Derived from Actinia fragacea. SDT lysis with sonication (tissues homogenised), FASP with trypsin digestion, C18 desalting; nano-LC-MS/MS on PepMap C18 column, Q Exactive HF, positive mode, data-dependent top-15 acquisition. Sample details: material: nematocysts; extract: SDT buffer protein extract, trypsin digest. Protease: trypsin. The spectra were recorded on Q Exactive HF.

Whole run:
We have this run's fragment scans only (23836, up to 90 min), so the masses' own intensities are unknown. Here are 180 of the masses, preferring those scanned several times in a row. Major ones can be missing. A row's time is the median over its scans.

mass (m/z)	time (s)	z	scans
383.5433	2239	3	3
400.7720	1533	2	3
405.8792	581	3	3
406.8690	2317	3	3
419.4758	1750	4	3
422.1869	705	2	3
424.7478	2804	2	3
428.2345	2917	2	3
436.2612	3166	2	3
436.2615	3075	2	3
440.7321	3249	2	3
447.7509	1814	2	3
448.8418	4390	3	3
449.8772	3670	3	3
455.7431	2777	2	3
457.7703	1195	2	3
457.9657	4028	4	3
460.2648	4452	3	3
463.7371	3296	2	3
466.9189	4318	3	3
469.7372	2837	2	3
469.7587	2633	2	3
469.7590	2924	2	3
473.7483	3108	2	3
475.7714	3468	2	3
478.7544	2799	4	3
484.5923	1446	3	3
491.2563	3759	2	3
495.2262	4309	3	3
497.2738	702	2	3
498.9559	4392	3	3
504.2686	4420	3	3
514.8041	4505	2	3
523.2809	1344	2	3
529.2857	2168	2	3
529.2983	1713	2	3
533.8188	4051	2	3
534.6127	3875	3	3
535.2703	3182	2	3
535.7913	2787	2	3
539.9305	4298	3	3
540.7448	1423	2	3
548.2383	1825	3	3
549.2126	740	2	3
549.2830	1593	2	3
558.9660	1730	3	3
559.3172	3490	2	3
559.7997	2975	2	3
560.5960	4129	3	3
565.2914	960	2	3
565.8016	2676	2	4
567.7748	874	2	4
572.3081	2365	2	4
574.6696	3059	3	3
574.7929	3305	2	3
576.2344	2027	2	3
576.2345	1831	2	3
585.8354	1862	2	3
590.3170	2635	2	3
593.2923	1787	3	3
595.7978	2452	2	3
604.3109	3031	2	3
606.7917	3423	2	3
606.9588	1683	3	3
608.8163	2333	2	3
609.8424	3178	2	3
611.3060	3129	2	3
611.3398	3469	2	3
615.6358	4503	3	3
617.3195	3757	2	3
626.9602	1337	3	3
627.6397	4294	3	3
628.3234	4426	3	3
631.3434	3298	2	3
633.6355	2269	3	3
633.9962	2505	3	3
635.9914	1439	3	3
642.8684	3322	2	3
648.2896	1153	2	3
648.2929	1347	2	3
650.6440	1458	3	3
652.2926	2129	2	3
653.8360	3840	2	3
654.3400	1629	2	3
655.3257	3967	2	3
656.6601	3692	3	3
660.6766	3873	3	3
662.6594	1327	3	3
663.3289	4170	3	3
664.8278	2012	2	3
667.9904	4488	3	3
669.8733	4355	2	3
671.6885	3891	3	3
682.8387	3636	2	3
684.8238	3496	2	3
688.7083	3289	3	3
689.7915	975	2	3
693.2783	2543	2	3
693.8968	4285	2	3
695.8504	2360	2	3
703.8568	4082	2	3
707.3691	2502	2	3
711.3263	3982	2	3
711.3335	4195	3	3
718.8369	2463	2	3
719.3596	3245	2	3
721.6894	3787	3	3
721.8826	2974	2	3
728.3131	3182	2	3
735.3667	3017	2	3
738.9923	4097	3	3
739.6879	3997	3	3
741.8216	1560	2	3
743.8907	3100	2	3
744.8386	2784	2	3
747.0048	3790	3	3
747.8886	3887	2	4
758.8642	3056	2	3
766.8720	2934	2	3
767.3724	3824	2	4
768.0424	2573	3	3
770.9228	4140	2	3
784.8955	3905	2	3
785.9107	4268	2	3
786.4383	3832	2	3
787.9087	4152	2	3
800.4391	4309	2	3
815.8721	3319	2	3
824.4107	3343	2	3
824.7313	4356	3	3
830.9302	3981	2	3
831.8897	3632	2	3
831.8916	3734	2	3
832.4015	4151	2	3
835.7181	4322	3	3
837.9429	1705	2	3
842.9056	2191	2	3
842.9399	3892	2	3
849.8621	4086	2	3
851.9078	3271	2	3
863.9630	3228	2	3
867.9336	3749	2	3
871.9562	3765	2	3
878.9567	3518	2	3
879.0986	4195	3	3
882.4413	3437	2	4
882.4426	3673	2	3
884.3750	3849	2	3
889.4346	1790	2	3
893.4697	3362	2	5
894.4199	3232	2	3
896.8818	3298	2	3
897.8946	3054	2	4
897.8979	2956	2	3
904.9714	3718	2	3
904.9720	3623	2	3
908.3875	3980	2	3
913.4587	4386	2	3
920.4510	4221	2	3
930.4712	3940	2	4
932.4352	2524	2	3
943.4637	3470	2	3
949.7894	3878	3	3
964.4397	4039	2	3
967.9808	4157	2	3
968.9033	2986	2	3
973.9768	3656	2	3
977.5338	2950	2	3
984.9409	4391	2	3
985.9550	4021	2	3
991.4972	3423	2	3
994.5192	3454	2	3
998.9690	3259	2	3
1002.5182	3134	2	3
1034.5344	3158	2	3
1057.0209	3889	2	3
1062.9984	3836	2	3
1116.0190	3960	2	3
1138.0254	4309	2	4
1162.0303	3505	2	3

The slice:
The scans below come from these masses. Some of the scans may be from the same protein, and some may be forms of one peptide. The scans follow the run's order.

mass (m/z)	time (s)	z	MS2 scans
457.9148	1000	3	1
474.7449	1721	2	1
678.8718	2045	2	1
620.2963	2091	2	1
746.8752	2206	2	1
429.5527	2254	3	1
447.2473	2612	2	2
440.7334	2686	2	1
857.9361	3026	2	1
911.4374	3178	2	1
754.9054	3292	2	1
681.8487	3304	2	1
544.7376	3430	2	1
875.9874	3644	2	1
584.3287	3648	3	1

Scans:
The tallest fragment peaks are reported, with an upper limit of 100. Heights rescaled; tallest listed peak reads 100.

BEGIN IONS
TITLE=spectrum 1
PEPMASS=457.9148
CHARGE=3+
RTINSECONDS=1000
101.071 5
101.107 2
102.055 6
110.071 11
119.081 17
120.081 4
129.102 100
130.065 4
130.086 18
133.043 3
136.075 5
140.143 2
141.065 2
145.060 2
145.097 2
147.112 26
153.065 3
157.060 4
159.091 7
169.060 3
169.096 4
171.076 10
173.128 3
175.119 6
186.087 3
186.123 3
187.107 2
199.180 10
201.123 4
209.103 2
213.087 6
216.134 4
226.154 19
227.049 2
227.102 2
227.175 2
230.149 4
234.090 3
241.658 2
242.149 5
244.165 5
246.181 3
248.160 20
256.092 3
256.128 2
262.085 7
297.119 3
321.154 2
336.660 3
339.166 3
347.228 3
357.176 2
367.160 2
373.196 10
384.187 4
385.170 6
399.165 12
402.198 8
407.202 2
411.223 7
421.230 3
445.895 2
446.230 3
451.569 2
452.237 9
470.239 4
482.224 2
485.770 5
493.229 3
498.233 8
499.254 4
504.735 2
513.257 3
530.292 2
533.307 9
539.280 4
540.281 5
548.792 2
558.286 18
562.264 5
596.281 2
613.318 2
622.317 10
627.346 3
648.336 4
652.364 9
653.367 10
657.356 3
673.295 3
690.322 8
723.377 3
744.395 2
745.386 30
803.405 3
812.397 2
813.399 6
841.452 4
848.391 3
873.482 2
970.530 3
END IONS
Labelled peaks:
y1+	147.112
y2+	248.160
y3+	347.228
y4+	533.307
y5+	648.336
y6+	745.386
y6++	373.196
y7+	873.482
y8+	970.530
y8++	485.770
y11++	622.317
b2+	186.123
b4+	402.198
b5+	499.254
b6+	627.346
b9++	513.257
b11++	613.318
y1-H2O+	129.102
y1-NH3+	130.086
y2-H2O+	230.149
b2-NH3+	169.096
b3-NH3+	256.128
b4-H2O+	384.187
b4-NH3+	385.170
b5-NH3+	482.224
a1+	101.107
parent-NH3+++	452.237
PDW internal	399.165
PDWV internal	498.233
PKPDWV internal	723.377
imm. E	102.055
imm. W	159.091
Top hit: KGSEPKPDWVTK
Est. probability: 99%
From: Vicilin-like seed storage protein At2g18540 isoform X5 (LOC116309075, A0A6P8J6S6, Actinia tenebrosa)

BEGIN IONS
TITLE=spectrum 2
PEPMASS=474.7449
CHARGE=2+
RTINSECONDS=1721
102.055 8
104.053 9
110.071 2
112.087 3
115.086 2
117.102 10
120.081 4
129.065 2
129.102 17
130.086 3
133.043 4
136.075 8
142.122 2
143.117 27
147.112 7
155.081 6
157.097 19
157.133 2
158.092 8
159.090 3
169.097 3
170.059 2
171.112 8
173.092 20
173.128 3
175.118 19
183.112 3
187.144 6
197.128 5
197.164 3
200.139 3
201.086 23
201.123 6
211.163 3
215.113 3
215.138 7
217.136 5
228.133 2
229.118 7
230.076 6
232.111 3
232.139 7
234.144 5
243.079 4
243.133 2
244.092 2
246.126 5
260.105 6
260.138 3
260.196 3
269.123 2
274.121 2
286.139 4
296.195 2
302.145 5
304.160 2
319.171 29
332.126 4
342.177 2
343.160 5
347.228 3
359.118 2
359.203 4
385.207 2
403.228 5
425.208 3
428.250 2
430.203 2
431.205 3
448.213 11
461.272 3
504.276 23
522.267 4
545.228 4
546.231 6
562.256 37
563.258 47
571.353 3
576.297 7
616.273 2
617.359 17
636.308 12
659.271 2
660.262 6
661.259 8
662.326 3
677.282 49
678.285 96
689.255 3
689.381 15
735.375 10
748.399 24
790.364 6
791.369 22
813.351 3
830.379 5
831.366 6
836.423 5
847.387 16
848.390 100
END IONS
Labelled peaks:
y1+	147.112
y2+	234.144
y3+	347.228
y4+	461.272
y5+	576.297
y6+	689.381
y7++	425.208
b2+	260.105
y1-H2O+	129.102
y1-NH3+	130.086
a2+	232.111
imm. C(cam)	133.043
Top hit: VC(cam)LDNLSK
Est. probability: 90%
From: Ras GTPase-activating-like protein IQGAP1 isoform X1 (LOC116297454, A0A6P8IA18, Actinia tenebrosa)

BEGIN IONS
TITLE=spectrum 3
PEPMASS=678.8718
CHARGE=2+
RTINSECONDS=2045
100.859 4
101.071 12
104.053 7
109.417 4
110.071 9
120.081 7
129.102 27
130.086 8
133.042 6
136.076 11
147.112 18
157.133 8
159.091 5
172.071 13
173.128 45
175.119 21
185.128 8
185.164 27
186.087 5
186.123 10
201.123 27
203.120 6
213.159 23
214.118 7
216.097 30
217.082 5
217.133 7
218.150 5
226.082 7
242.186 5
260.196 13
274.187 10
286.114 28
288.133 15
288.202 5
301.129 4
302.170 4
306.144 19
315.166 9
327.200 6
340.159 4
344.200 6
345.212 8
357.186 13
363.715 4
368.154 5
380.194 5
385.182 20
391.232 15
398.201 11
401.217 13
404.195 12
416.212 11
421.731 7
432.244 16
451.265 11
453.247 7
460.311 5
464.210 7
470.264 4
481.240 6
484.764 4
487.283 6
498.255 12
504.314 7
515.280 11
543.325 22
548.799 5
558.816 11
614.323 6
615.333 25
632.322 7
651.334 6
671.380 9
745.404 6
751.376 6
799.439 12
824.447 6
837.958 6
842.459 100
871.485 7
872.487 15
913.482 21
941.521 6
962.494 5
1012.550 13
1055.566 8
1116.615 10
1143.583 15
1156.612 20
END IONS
Labelled peaks:
y1+	147.112
y3+	345.212
y4+	432.244
y6+	632.322
y7+	745.404
y8+	842.459
y8++	421.731
y9+	941.521
y10+	1055.566
y11+	1156.612
b2+	201.123
b3+	302.170
b4+	416.212
b5+	515.280
y1-H2O+	129.102
y1-NH3+	130.086
y3-H2O+	327.200
y8-H2O+	824.447
b4-H2O+	398.201
b5-NH3+	498.255
a2+	173.128
a5+	487.283
VTN internal	315.166
Top hit: TVTNVPLAESPTK
Est. probability: 99%
From: Muscle M-line assembly protein unc-89-like (LOC116305184, A0A6P8IYK7, Actinia tenebrosa)

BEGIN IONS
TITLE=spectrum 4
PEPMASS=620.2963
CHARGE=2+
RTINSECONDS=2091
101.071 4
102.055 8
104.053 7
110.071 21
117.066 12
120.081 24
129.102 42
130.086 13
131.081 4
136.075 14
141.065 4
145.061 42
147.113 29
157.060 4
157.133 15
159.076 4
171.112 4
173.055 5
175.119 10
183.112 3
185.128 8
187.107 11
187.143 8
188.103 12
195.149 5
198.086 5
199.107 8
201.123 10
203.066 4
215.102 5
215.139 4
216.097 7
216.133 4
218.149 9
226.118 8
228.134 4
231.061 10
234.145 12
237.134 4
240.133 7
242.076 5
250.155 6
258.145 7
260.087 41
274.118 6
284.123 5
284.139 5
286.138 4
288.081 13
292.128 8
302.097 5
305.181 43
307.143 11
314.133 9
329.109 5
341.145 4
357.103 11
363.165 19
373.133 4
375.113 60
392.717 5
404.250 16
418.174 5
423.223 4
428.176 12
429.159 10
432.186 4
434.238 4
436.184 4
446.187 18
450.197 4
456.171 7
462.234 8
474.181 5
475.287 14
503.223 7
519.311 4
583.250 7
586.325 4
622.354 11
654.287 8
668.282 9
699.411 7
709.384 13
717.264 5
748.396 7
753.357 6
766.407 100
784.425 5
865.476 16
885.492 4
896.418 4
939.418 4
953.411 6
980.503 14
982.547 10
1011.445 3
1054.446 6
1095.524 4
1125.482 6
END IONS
Labelled peaks:
y1+	147.113
y2+	218.149
y3+	305.181
y4+	404.250
y5+	475.287
y6+	622.354
y7+	709.384
y8+	766.407
y9+	865.476
y10+	980.503
y11+	1095.524
b2+	145.061
b3+	260.087
b4+	375.113
b5+	474.181
y1-H2O+	129.102
y1-NH3+	130.086
y2-NH3+	201.123
y8-H2O+	748.396
b3-H2O+	242.076
b4-H2O+	357.103
b5-H2O+	456.171
a2+	117.066
a5+	446.187
SA-CO internal	131.081
SA-H2O internal	141.065
SA internal	159.076
AV internal	171.112
GD internal	173.055
VS internal	187.107
DD-CO internal	203.066
DV internal	215.102
DD internal	231.061
AVS-H2O internal	240.133
AVS internal	258.145
GSF-H2O internal	274.118
GDD internal	288.081
GSF internal	292.128
GSFA internal	363.165
imm. F	120.081
Top hit: SGDDVGSFAVSAK
Est. probability: 99%
From: Ras GTPase-activating-like protein IQGAP1 isoform X1 (LOC116297454, A0A6P8IA18, Actinia tenebrosa)

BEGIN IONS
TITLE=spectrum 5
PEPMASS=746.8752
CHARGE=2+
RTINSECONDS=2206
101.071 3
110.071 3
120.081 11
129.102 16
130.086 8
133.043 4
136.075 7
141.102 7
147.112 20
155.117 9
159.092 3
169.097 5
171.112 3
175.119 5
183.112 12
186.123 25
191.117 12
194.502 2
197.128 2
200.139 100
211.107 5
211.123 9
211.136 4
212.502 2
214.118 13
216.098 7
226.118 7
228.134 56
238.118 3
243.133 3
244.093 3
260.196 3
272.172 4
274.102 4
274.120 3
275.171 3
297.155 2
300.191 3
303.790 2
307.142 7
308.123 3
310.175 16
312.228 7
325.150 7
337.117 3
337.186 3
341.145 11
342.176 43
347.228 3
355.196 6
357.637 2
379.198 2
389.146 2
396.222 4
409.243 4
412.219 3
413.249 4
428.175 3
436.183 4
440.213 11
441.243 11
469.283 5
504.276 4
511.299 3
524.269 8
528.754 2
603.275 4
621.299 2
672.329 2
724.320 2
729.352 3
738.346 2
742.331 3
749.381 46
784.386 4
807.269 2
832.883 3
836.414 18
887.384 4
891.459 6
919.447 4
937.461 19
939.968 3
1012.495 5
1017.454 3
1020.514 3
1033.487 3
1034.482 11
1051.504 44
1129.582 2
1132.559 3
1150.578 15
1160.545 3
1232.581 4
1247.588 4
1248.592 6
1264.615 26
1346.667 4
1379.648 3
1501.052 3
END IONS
Labelled peaks:
y1+	147.112
y2+	310.175
y3+	409.243
y4+	524.269
y6+	749.381
y7+	836.414
y8+	937.461
y9+	1051.504
y10+	1150.578
y11+	1264.615
b2+	228.134
b3+	342.176
b4+	441.243
y1-H2O+	129.102
y1-NH3+	130.086
y8-H2O+	919.447
y9-H2O+	1033.487
y9-NH3+	1034.482
y10-H2O+	1132.559
y11-NH3+	1247.588
b2-NH3+	211.107
b3-NH3+	325.150
a2+	200.139
a4+	413.249
NV-CO internal	186.123
NV internal	214.118
NT internal	216.098
PQ internal	226.118
QD internal	244.093
PQD internal	341.145
SPQD internal	428.175
PQDV internal	440.213
PQDVY internal	603.275
imm. Q	101.071
imm. Y	136.075
y11-NH3+ iso1	1248.592
Top hit: NINVNTSPQDVYK selected as M+1
Est. probability: 99%
From: Ras GTPase-activating-like protein IQGAP1 isoform X1 (LOC116297454, A0A6P8IA18, Actinia tenebrosa)

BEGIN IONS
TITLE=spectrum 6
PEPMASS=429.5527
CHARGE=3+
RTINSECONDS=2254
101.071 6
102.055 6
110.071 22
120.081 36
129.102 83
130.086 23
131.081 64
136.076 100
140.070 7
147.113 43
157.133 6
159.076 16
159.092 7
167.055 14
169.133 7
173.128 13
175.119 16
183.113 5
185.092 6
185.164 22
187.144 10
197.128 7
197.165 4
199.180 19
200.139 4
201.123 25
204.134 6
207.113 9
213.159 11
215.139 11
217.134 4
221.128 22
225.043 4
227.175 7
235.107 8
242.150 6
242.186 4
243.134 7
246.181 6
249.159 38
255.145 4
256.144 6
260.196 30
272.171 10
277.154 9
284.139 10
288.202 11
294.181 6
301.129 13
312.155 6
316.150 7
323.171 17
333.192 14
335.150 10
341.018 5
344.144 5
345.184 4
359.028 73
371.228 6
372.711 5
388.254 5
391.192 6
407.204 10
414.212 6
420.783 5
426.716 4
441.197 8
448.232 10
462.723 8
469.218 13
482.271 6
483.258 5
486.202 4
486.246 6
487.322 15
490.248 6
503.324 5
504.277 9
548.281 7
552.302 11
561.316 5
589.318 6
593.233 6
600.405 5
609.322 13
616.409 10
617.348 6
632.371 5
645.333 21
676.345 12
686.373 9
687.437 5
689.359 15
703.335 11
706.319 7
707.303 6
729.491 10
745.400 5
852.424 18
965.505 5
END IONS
Labelled peaks:
y1+	147.113
y2+	260.196
y4+	552.302
y5+	689.359
y5++	345.184
y6+	852.424
y6++	426.716
y7+	965.505
y7++	483.258
b2+	159.076
y1-H2O+	129.102
y1-NH3+	130.086
y2-H2O+	242.186
y3-H2O+	371.228
a2+	131.081
LYH internal	414.212
YHYE internal	593.233
imm. E	102.055
imm. H	110.071
imm. Y	136.076
Top hit: SAYLYHYELK
Est. probability: 99%
From: Ras GTPase-activating-like protein IQGAP1 isoform X1 (LOC116297454, A0A6P8IA18, Actinia tenebrosa)

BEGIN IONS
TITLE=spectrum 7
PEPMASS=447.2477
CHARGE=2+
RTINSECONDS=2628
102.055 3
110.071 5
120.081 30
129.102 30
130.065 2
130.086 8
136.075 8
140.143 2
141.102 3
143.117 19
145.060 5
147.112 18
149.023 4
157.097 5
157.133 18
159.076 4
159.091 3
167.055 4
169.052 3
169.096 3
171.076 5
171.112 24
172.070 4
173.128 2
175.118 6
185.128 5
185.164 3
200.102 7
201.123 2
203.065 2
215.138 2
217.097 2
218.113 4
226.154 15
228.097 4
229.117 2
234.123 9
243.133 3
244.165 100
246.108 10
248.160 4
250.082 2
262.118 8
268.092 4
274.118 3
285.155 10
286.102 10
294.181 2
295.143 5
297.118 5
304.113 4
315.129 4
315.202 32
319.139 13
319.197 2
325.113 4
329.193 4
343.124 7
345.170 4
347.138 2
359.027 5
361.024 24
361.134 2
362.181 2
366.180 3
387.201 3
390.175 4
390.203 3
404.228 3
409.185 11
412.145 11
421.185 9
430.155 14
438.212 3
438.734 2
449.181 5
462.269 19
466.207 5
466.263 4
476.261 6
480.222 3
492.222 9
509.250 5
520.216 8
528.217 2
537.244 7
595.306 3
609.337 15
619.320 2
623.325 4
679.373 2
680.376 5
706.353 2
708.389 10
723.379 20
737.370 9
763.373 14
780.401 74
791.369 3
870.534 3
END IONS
Labelled peaks:
y1+	147.112
y2+	244.165
y3+	315.202
y4+	462.269
y5+	609.337
y6+	723.379
y7+	780.401
b2+	171.112
b3+	285.155
y1-H2O+	129.102
y1-NH3+	130.086
y2-H2O+	226.154
y6-NH3+	706.353
y7-NH3+	763.373
a2+	143.117
parent-NH3++	438.734
AP-CO internal	141.102
AP internal	169.096
GN internal	172.070
NF-CO internal	234.123
NF internal	262.118
FF internal	295.143
GNF internal	319.139
FFA internal	366.180
NFF internal	409.185
GNFF internal	466.207
NFFA internal	480.222
imm. F	120.081
Top hit: LGNFFAPK
Est. probability: 99%
From: Ras GTPase-activating-like protein IQGAP1 isoform X1 (LOC116297454, A0A6P8IA18, Actinia tenebrosa)

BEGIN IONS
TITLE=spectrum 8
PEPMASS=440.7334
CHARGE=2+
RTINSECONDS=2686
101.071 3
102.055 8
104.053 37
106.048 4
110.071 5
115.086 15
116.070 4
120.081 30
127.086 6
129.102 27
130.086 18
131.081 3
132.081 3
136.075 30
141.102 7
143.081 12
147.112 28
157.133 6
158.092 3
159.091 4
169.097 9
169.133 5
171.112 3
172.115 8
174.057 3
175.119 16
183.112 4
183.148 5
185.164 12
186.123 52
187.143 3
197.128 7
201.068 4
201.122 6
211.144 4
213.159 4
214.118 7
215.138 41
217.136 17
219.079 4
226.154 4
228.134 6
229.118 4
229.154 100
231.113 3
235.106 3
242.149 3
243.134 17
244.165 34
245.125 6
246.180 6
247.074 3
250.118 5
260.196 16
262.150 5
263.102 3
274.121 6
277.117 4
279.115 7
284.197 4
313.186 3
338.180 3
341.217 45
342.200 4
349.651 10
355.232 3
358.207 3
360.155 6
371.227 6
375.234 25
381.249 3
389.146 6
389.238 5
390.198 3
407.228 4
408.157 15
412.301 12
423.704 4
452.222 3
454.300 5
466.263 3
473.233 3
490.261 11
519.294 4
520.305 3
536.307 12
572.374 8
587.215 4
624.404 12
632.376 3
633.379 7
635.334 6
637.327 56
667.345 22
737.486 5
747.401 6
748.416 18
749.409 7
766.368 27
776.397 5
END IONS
Labelled peaks:
y1+	175.119
y2+	262.150
y3+	375.234
y4+	490.261
y5+	637.327
y6+	766.368
b2+	243.134
b3+	390.198
y1-NH3+	158.092
y2-NH3+	245.125
y3-NH3+	358.207
y4-NH3+	473.233
a2+	215.138
imm. E	102.055
imm. F	120.081
Top hit: IEFDLSR selected as M+1
Est. probability: 85%
From: Tropomyosin-2-like (LOC116287308, A0A6P8H2K8, Actinia tenebrosa)
Probable co-eluting peptide: MDLC(cam)LVK [z=2] - y1+ 147.112, y2+ 246.180, b2+ 247.074, b3+ 360.155, y4+ 519.294, y5+ 632.376, y6+ 747.401

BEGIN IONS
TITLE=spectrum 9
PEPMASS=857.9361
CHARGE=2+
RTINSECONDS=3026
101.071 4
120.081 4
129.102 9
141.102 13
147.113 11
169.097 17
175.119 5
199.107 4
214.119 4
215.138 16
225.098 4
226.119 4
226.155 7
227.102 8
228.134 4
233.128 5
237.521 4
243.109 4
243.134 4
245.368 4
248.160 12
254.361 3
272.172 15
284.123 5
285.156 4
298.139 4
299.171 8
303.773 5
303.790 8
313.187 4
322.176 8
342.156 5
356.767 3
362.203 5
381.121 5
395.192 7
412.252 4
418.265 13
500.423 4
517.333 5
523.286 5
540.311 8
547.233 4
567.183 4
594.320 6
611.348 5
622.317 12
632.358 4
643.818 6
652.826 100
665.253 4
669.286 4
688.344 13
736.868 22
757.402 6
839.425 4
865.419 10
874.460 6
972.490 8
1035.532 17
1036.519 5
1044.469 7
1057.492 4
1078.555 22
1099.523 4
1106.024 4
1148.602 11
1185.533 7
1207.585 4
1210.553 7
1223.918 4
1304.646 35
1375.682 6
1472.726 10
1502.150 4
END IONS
Labelled peaks:
y1+	147.113
y2+	248.160
y4+	418.265
y5+	517.333
y6+	632.358
y8+	874.460
y10+	1078.555
y11+	1207.585
y12+	1304.646
y12++	652.826
y13+	1375.682
y13++	688.344
y14+	1472.726
y14++	736.868
b2+	243.134
y1-H2O+	129.102
y12-H2O++	643.818
b3-H2O+	322.176
a2+	215.138
PA-CO internal	141.102
PA internal	169.097
PE-CO internal	199.107
PE internal	227.102
NQ internal	243.109
PEG internal	284.123
APE internal	298.139
PAPE internal	395.192
imm. Q	101.071
imm. F	120.081
Top hit: EIPAPEGFNQDVAVTK
Est. probability: 99%
From: Uncharacterized protein LOC116300485 isoform X1 (LOC116300485, A0A6P8ICD8, Actinia tenebrosa)

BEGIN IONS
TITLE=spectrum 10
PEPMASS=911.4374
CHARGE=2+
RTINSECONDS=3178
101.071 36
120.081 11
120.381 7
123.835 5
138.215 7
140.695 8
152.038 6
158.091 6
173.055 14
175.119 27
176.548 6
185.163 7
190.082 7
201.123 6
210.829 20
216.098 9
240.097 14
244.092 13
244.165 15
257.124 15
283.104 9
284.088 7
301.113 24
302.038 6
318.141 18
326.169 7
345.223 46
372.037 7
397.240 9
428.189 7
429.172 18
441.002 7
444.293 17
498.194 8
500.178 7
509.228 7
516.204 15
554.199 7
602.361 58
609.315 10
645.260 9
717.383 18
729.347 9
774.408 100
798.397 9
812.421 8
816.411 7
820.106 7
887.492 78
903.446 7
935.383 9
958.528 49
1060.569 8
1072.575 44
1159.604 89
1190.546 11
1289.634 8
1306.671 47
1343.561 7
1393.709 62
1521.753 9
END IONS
Labelled peaks:
y1+	175.119
y3+	345.223
y4+	444.293
y6+	602.361
y7+	717.383
y8+	774.408
y9+	887.492
y10+	958.528
y11+	1072.575
y12+	1159.604
y13+	1306.671
y14+	1393.709
y15+	1521.753
b2+	173.055
b3+	301.113
b4+	429.172
b5+	516.204
b9+	935.383
y1-NH3+	158.091
y13-NH3+	1289.634
y16-H2O++	816.411
b3-H2O+	283.104
b3-NH3+	284.088
b5-H2O+	498.194
b6-H2O+	645.260
QS internal	216.098
DQ internal	244.092
QQ internal	257.124
imm. Q	101.071
imm. F	120.081
Top hit: GDQQSFSNALGDSAVGIR
Est. probability: 99%
From: Ras GTPase-activating-like protein IQGAP1 isoform X1 (LOC116297454, A0A6P8IA18, Actinia tenebrosa)

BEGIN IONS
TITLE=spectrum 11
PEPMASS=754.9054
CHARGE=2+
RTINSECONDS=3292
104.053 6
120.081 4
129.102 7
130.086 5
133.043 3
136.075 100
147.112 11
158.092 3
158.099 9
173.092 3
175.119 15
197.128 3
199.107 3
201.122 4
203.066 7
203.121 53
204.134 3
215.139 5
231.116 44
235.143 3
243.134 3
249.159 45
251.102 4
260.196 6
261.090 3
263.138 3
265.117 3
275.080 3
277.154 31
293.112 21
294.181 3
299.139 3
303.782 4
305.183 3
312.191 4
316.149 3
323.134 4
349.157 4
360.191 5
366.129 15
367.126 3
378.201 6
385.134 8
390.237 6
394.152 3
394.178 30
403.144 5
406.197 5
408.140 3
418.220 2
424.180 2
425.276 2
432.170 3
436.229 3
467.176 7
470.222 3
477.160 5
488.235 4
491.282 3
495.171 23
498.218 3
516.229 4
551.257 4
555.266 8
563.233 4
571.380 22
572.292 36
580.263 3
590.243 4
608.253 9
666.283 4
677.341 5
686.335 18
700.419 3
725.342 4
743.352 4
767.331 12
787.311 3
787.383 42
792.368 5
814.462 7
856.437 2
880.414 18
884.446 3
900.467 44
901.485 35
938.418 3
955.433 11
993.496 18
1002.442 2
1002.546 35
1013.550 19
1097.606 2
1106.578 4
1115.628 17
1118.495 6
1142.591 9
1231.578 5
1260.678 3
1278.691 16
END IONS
Labelled peaks:
y1+	147.112
y2+	260.196
y5+	571.380
y6+	700.419
y7+	814.462
y9+	1002.546
y10+	1115.628
y11+	1278.691
b2+	231.116
b3+	394.178
b8+	938.418
y1-H2O+	129.102
y1-NH3+	130.086
y11-H2O+	1260.678
a2+	203.121
PTI-H2O internal	294.181
PTI internal	312.191
YLT-H2O internal	360.191
YLT internal	378.201
PTII internal	425.276
TSNE internal	432.170
imm. M	104.053
imm. Y	136.075
Top hit: MVYLTSNEPTIIK
Est. probability: 99%
From: Ras GTPase-activating-like protein IQGAP1 isoform X1 (LOC116297454, A0A6P8IA18, Actinia tenebrosa)
Probable co-eluting peptide: LYLYYDGESVTGK [z=2] - y2+ 204.134, b2+ 277.154, y3+ 305.183, b3+ 390.237, y5+ 491.282, y7+ 677.341, y8+ 792.368, y9+ 955.433, y10+ 1118.495, y11+ 1231.578

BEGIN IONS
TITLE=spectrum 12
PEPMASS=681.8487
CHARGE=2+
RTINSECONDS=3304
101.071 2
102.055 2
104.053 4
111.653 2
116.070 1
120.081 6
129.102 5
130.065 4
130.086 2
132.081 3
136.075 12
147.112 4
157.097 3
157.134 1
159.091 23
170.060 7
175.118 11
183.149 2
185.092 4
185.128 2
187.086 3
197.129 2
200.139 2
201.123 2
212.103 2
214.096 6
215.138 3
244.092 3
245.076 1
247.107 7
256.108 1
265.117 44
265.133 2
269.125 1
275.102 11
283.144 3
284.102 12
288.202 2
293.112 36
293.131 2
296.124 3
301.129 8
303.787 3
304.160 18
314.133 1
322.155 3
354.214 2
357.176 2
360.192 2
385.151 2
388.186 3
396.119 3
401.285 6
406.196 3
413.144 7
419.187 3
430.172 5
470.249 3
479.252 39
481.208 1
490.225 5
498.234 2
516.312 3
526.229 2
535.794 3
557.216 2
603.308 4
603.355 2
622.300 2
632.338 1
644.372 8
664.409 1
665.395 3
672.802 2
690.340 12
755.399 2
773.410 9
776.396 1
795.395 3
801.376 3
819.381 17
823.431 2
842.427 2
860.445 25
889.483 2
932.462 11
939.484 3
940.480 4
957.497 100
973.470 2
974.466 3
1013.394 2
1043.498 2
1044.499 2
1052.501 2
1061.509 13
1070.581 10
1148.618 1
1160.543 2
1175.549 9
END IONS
Labelled peaks:
y1+	175.118
y2+	288.202
y3+	401.285
y4+	516.312
y5+	644.372
y6+	773.410
y7+	860.445
y8+	957.497
y8++	479.252
y9+	1070.581
y9++	535.794
b2+	293.112
b3+	406.196
y6-H2O+	755.399
y7-H2O+	842.427
y8-H2O+	939.484
y8-H2O++	470.249
b2-H2O+	275.102
b3-H2O+	388.186
a1+	102.055
a2+	265.117
PS-CO internal	157.097
PS internal	185.092
QD internal	244.092
PSE-H2O internal	296.124
PSE internal	314.133
QDL internal	357.176
PSEQD internal	557.216
imm. Q	101.071
imm. Y	136.075
Top hit: EYLPSEQDLLR
Est. probability: 99%
From: Guanine nucleotide-binding protein G(s) subunit alpha (LOC116292545, A0A6P8HSU1, Actinia tenebrosa)
Probable co-eluting peptide: WNELESLADER [z=2] - b2+ 301.129, y2+ 304.160, y3+ 419.187, b3+ 430.172, y4+ 490.225, y5+ 603.308, y6+ 690.340, y7+ 819.381, y8+ 932.462, y9+ 1061.509, y10+ 1175.549

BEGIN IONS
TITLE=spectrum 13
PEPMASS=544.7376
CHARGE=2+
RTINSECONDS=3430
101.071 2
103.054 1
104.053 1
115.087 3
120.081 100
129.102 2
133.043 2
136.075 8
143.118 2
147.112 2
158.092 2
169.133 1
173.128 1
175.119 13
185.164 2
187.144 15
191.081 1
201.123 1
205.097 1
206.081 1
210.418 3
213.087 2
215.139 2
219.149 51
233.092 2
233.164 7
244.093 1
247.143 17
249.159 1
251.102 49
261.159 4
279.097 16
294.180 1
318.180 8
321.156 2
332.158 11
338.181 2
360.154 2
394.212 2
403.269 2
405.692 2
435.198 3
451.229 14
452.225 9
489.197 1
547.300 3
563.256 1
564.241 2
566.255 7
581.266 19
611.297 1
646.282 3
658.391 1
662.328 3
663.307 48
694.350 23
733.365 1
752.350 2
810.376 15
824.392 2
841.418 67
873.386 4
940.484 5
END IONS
Labelled peaks:
y1+	175.119
y3+	451.229
y4+	566.255
y5+	663.307
y5++	332.158
y6+	810.376
y6++	405.692
b2+	279.097
y1-NH3+	158.092
y5-NH3+	646.282
a2+	251.102
PD internal	213.087
FPD internal	360.154
PDFE internal	489.197
imm. F	120.081
imm. Y	136.075
Top hit: DYFPDFER
Est. probability: 99%
From: Guanine nucleotide-binding protein G(s) subunit alpha (LOC116292545, A0A6P8HSU1, Actinia tenebrosa)
Probable co-eluting peptide: FVFLENYR [z=2] - b2+ 247.143, y2+ 338.181, b3+ 394.212, y3+ 452.225, y4+ 581.266, y5+ 694.350, y6+ 841.418, y7+ 940.484

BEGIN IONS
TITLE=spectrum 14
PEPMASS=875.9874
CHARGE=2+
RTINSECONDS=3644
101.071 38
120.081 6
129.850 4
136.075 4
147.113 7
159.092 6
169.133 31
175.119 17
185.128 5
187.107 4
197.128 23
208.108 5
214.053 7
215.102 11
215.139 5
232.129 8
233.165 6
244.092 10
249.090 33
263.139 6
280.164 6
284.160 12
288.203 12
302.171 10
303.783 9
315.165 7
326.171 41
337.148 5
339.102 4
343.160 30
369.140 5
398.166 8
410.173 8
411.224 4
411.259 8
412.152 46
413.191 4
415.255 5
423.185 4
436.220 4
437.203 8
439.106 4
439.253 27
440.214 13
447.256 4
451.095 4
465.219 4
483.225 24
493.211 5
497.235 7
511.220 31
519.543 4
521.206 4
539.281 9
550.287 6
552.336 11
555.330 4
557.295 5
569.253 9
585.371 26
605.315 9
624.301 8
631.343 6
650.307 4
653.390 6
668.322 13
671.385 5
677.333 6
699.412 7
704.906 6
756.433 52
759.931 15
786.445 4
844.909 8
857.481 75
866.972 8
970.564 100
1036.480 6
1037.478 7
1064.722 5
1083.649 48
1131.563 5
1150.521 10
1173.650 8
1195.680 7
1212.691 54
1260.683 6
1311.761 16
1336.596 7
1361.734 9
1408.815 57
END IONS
Labelled peaks:
y1+	175.119
y2+	288.203
y5+	585.371
y6+	699.412
y7+	756.433
y8+	857.481
y9+	970.564
y10+	1083.649
y11+	1212.691
y12+	1311.761
y13+	1408.815
y13++	704.906
b2+	215.102
b3+	343.160
b4+	440.214
b5+	539.281
b6+	668.322
y14-H2O++	759.931
b4-NH3+	423.185
b6-H2O+	650.307
a2+	187.107
a3+	315.165
parent-H2O++	866.972
PV-CO internal	169.133
PV internal	197.128
IT internal	215.139
DQ internal	244.092
PVE internal	326.171
PTVI internal	411.259
PVEI internal	439.253
PVEII internal	552.336
imm. Q	101.071
Top hit: VDQPVEIITGNPTVIR
Est. probability: 99%
From: Ras GTPase-activating-like protein IQGAP1 isoform X1 (LOC116297454, A0A6P8IA18, Actinia tenebrosa)

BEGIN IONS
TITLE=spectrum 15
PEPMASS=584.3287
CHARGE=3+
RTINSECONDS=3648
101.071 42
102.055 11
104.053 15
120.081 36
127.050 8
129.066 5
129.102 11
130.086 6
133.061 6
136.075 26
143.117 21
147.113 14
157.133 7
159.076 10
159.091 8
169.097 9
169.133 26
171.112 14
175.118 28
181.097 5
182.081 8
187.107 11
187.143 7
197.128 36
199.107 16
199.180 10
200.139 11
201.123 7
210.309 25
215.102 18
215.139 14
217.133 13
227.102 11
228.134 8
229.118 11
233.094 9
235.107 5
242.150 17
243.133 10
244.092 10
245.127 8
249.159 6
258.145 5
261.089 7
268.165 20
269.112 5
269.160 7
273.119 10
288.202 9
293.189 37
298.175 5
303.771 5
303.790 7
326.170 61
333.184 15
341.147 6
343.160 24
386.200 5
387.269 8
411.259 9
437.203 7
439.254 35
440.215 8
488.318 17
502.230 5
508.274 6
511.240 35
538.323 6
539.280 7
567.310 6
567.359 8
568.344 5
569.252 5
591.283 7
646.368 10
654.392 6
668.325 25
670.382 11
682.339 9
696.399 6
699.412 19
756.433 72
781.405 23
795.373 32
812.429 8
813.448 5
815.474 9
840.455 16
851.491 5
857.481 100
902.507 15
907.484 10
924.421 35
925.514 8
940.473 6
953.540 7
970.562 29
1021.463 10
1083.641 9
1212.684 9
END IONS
The same neutral mass as scan 14, in a different charge state and at about the same time. Shared peaks include that scan's y1+, y2+, y6+, y7+, y8+, y9+, y10+ and y11+.
Labelled peaks:
y1+	175.118
y2+	288.202
y3+	387.269
y4+	488.318
y5++	293.189
y6+	699.412
y7+	756.433
y8+	857.481
y9+	970.562
y10+	1083.641
y11+	1212.684
b2+	215.102
b3+	343.160
b4+	440.215
b5+	539.280
b6+	668.325
b7+	781.405
y5-H2O+	567.359
y5-NH3+	568.344
y8-NH3+	840.455
y9-NH3+	953.540
y13-NH3++	696.399
a2+	187.107
TGN internal	273.119
PTV internal	298.175
PVE internal	326.170
DQP internal	341.147
ITGN internal	386.200
PTVI internal	411.259
PVEI internal	439.254
imm. Q	101.071
imm. E	102.055
Top hit: VDQPVEIITGNPTVIR
Est. probability: 99%
From: Ras GTPase-activating-like protein IQGAP1 isoform X1 (LOC116297454, A0A6P8IA18, Actinia tenebrosa)

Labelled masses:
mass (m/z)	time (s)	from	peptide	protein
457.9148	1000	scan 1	KGSEPKPDWVTK	Vicilin-like seed storage protein At2g18540 isoform X5 (A0A6P8J6S6)
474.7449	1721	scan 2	VC(cam)LDNLSK	Ras GTPase-activating-like protein IQGAP1 isoform X1 (A0A6P8IA18)
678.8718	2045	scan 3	TVTNVPLAESPTK	Muscle M-line assembly protein unc-89-like (A0A6P8IYK7)
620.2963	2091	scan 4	SGDDVGSFAVSAK	Ras GTPase-activating-like protein IQGAP1 isoform X1 (A0A6P8IA18)
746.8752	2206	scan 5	NINVNTSPQDVYK selected as M+1	Ras GTPase-activating-like protein IQGAP1 isoform X1 (A0A6P8IA18)
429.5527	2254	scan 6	SAYLYHYELK	Ras GTPase-activating-like protein IQGAP1 isoform X1 (A0A6P8IA18)
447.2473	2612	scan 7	LGNFFAPK	Ras GTPase-activating-like protein IQGAP1 isoform X1 (A0A6P8IA18)
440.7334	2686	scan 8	IEFDLSR selected as M+1	Tropomyosin-2-like (A0A6P8H2K8)
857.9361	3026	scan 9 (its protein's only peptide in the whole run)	EIPAPEGFNQDVAVTK	Uncharacterized protein LOC116300485 isoform X1 (A0A6P8ICD8) (rests on one peptide)
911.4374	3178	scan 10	GDQQSFSNALGDSAVGIR	Ras GTPase-activating-like protein IQGAP1 isoform X1 (A0A6P8IA18)
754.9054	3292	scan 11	MVYLTSNEPTIIK	Ras GTPase-activating-like protein IQGAP1 isoform X1 (A0A6P8IA18)
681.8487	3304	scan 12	EYLPSEQDLLR	Guanine nucleotide-binding protein G(s) subunit alpha (A0A6P8HSU1)
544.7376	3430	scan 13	DYFPDFER	Guanine nucleotide-binding protein G(s) subunit alpha (A0A6P8HSU1)
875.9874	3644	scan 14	VDQPVEIITGNPTVIR	Ras GTPase-activating-like protein IQGAP1 isoform X1 (A0A6P8IA18)
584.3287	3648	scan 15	VDQPVEIITGNPTVIR	Ras GTPase-activating-like protein IQGAP1 isoform X1 (A0A6P8IA18)

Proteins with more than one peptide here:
- Scans 2, 4, 5, 6, 7, 10, 11, 14 and 15: 8 peptides of Ras GTPase-activating-like protein IQGAP1 isoform X1 (LOC116297454, A0A6P8IA18, Actinia tenebrosa). These scans cover residues 84-91, 441-450, 655-672, 756-768, 1051-1066, 1097-1109, 1578-1585 and 1642-1654 of its 1705 residues.
- Scans 12 and 13: 2 peptides of Guanine nucleotide-binding protein G(s) subunit alpha (LOC116292545, A0A6P8HSU1, Actinia tenebrosa). These scans cover residues 172-182 and 293-300 of its 377 residues.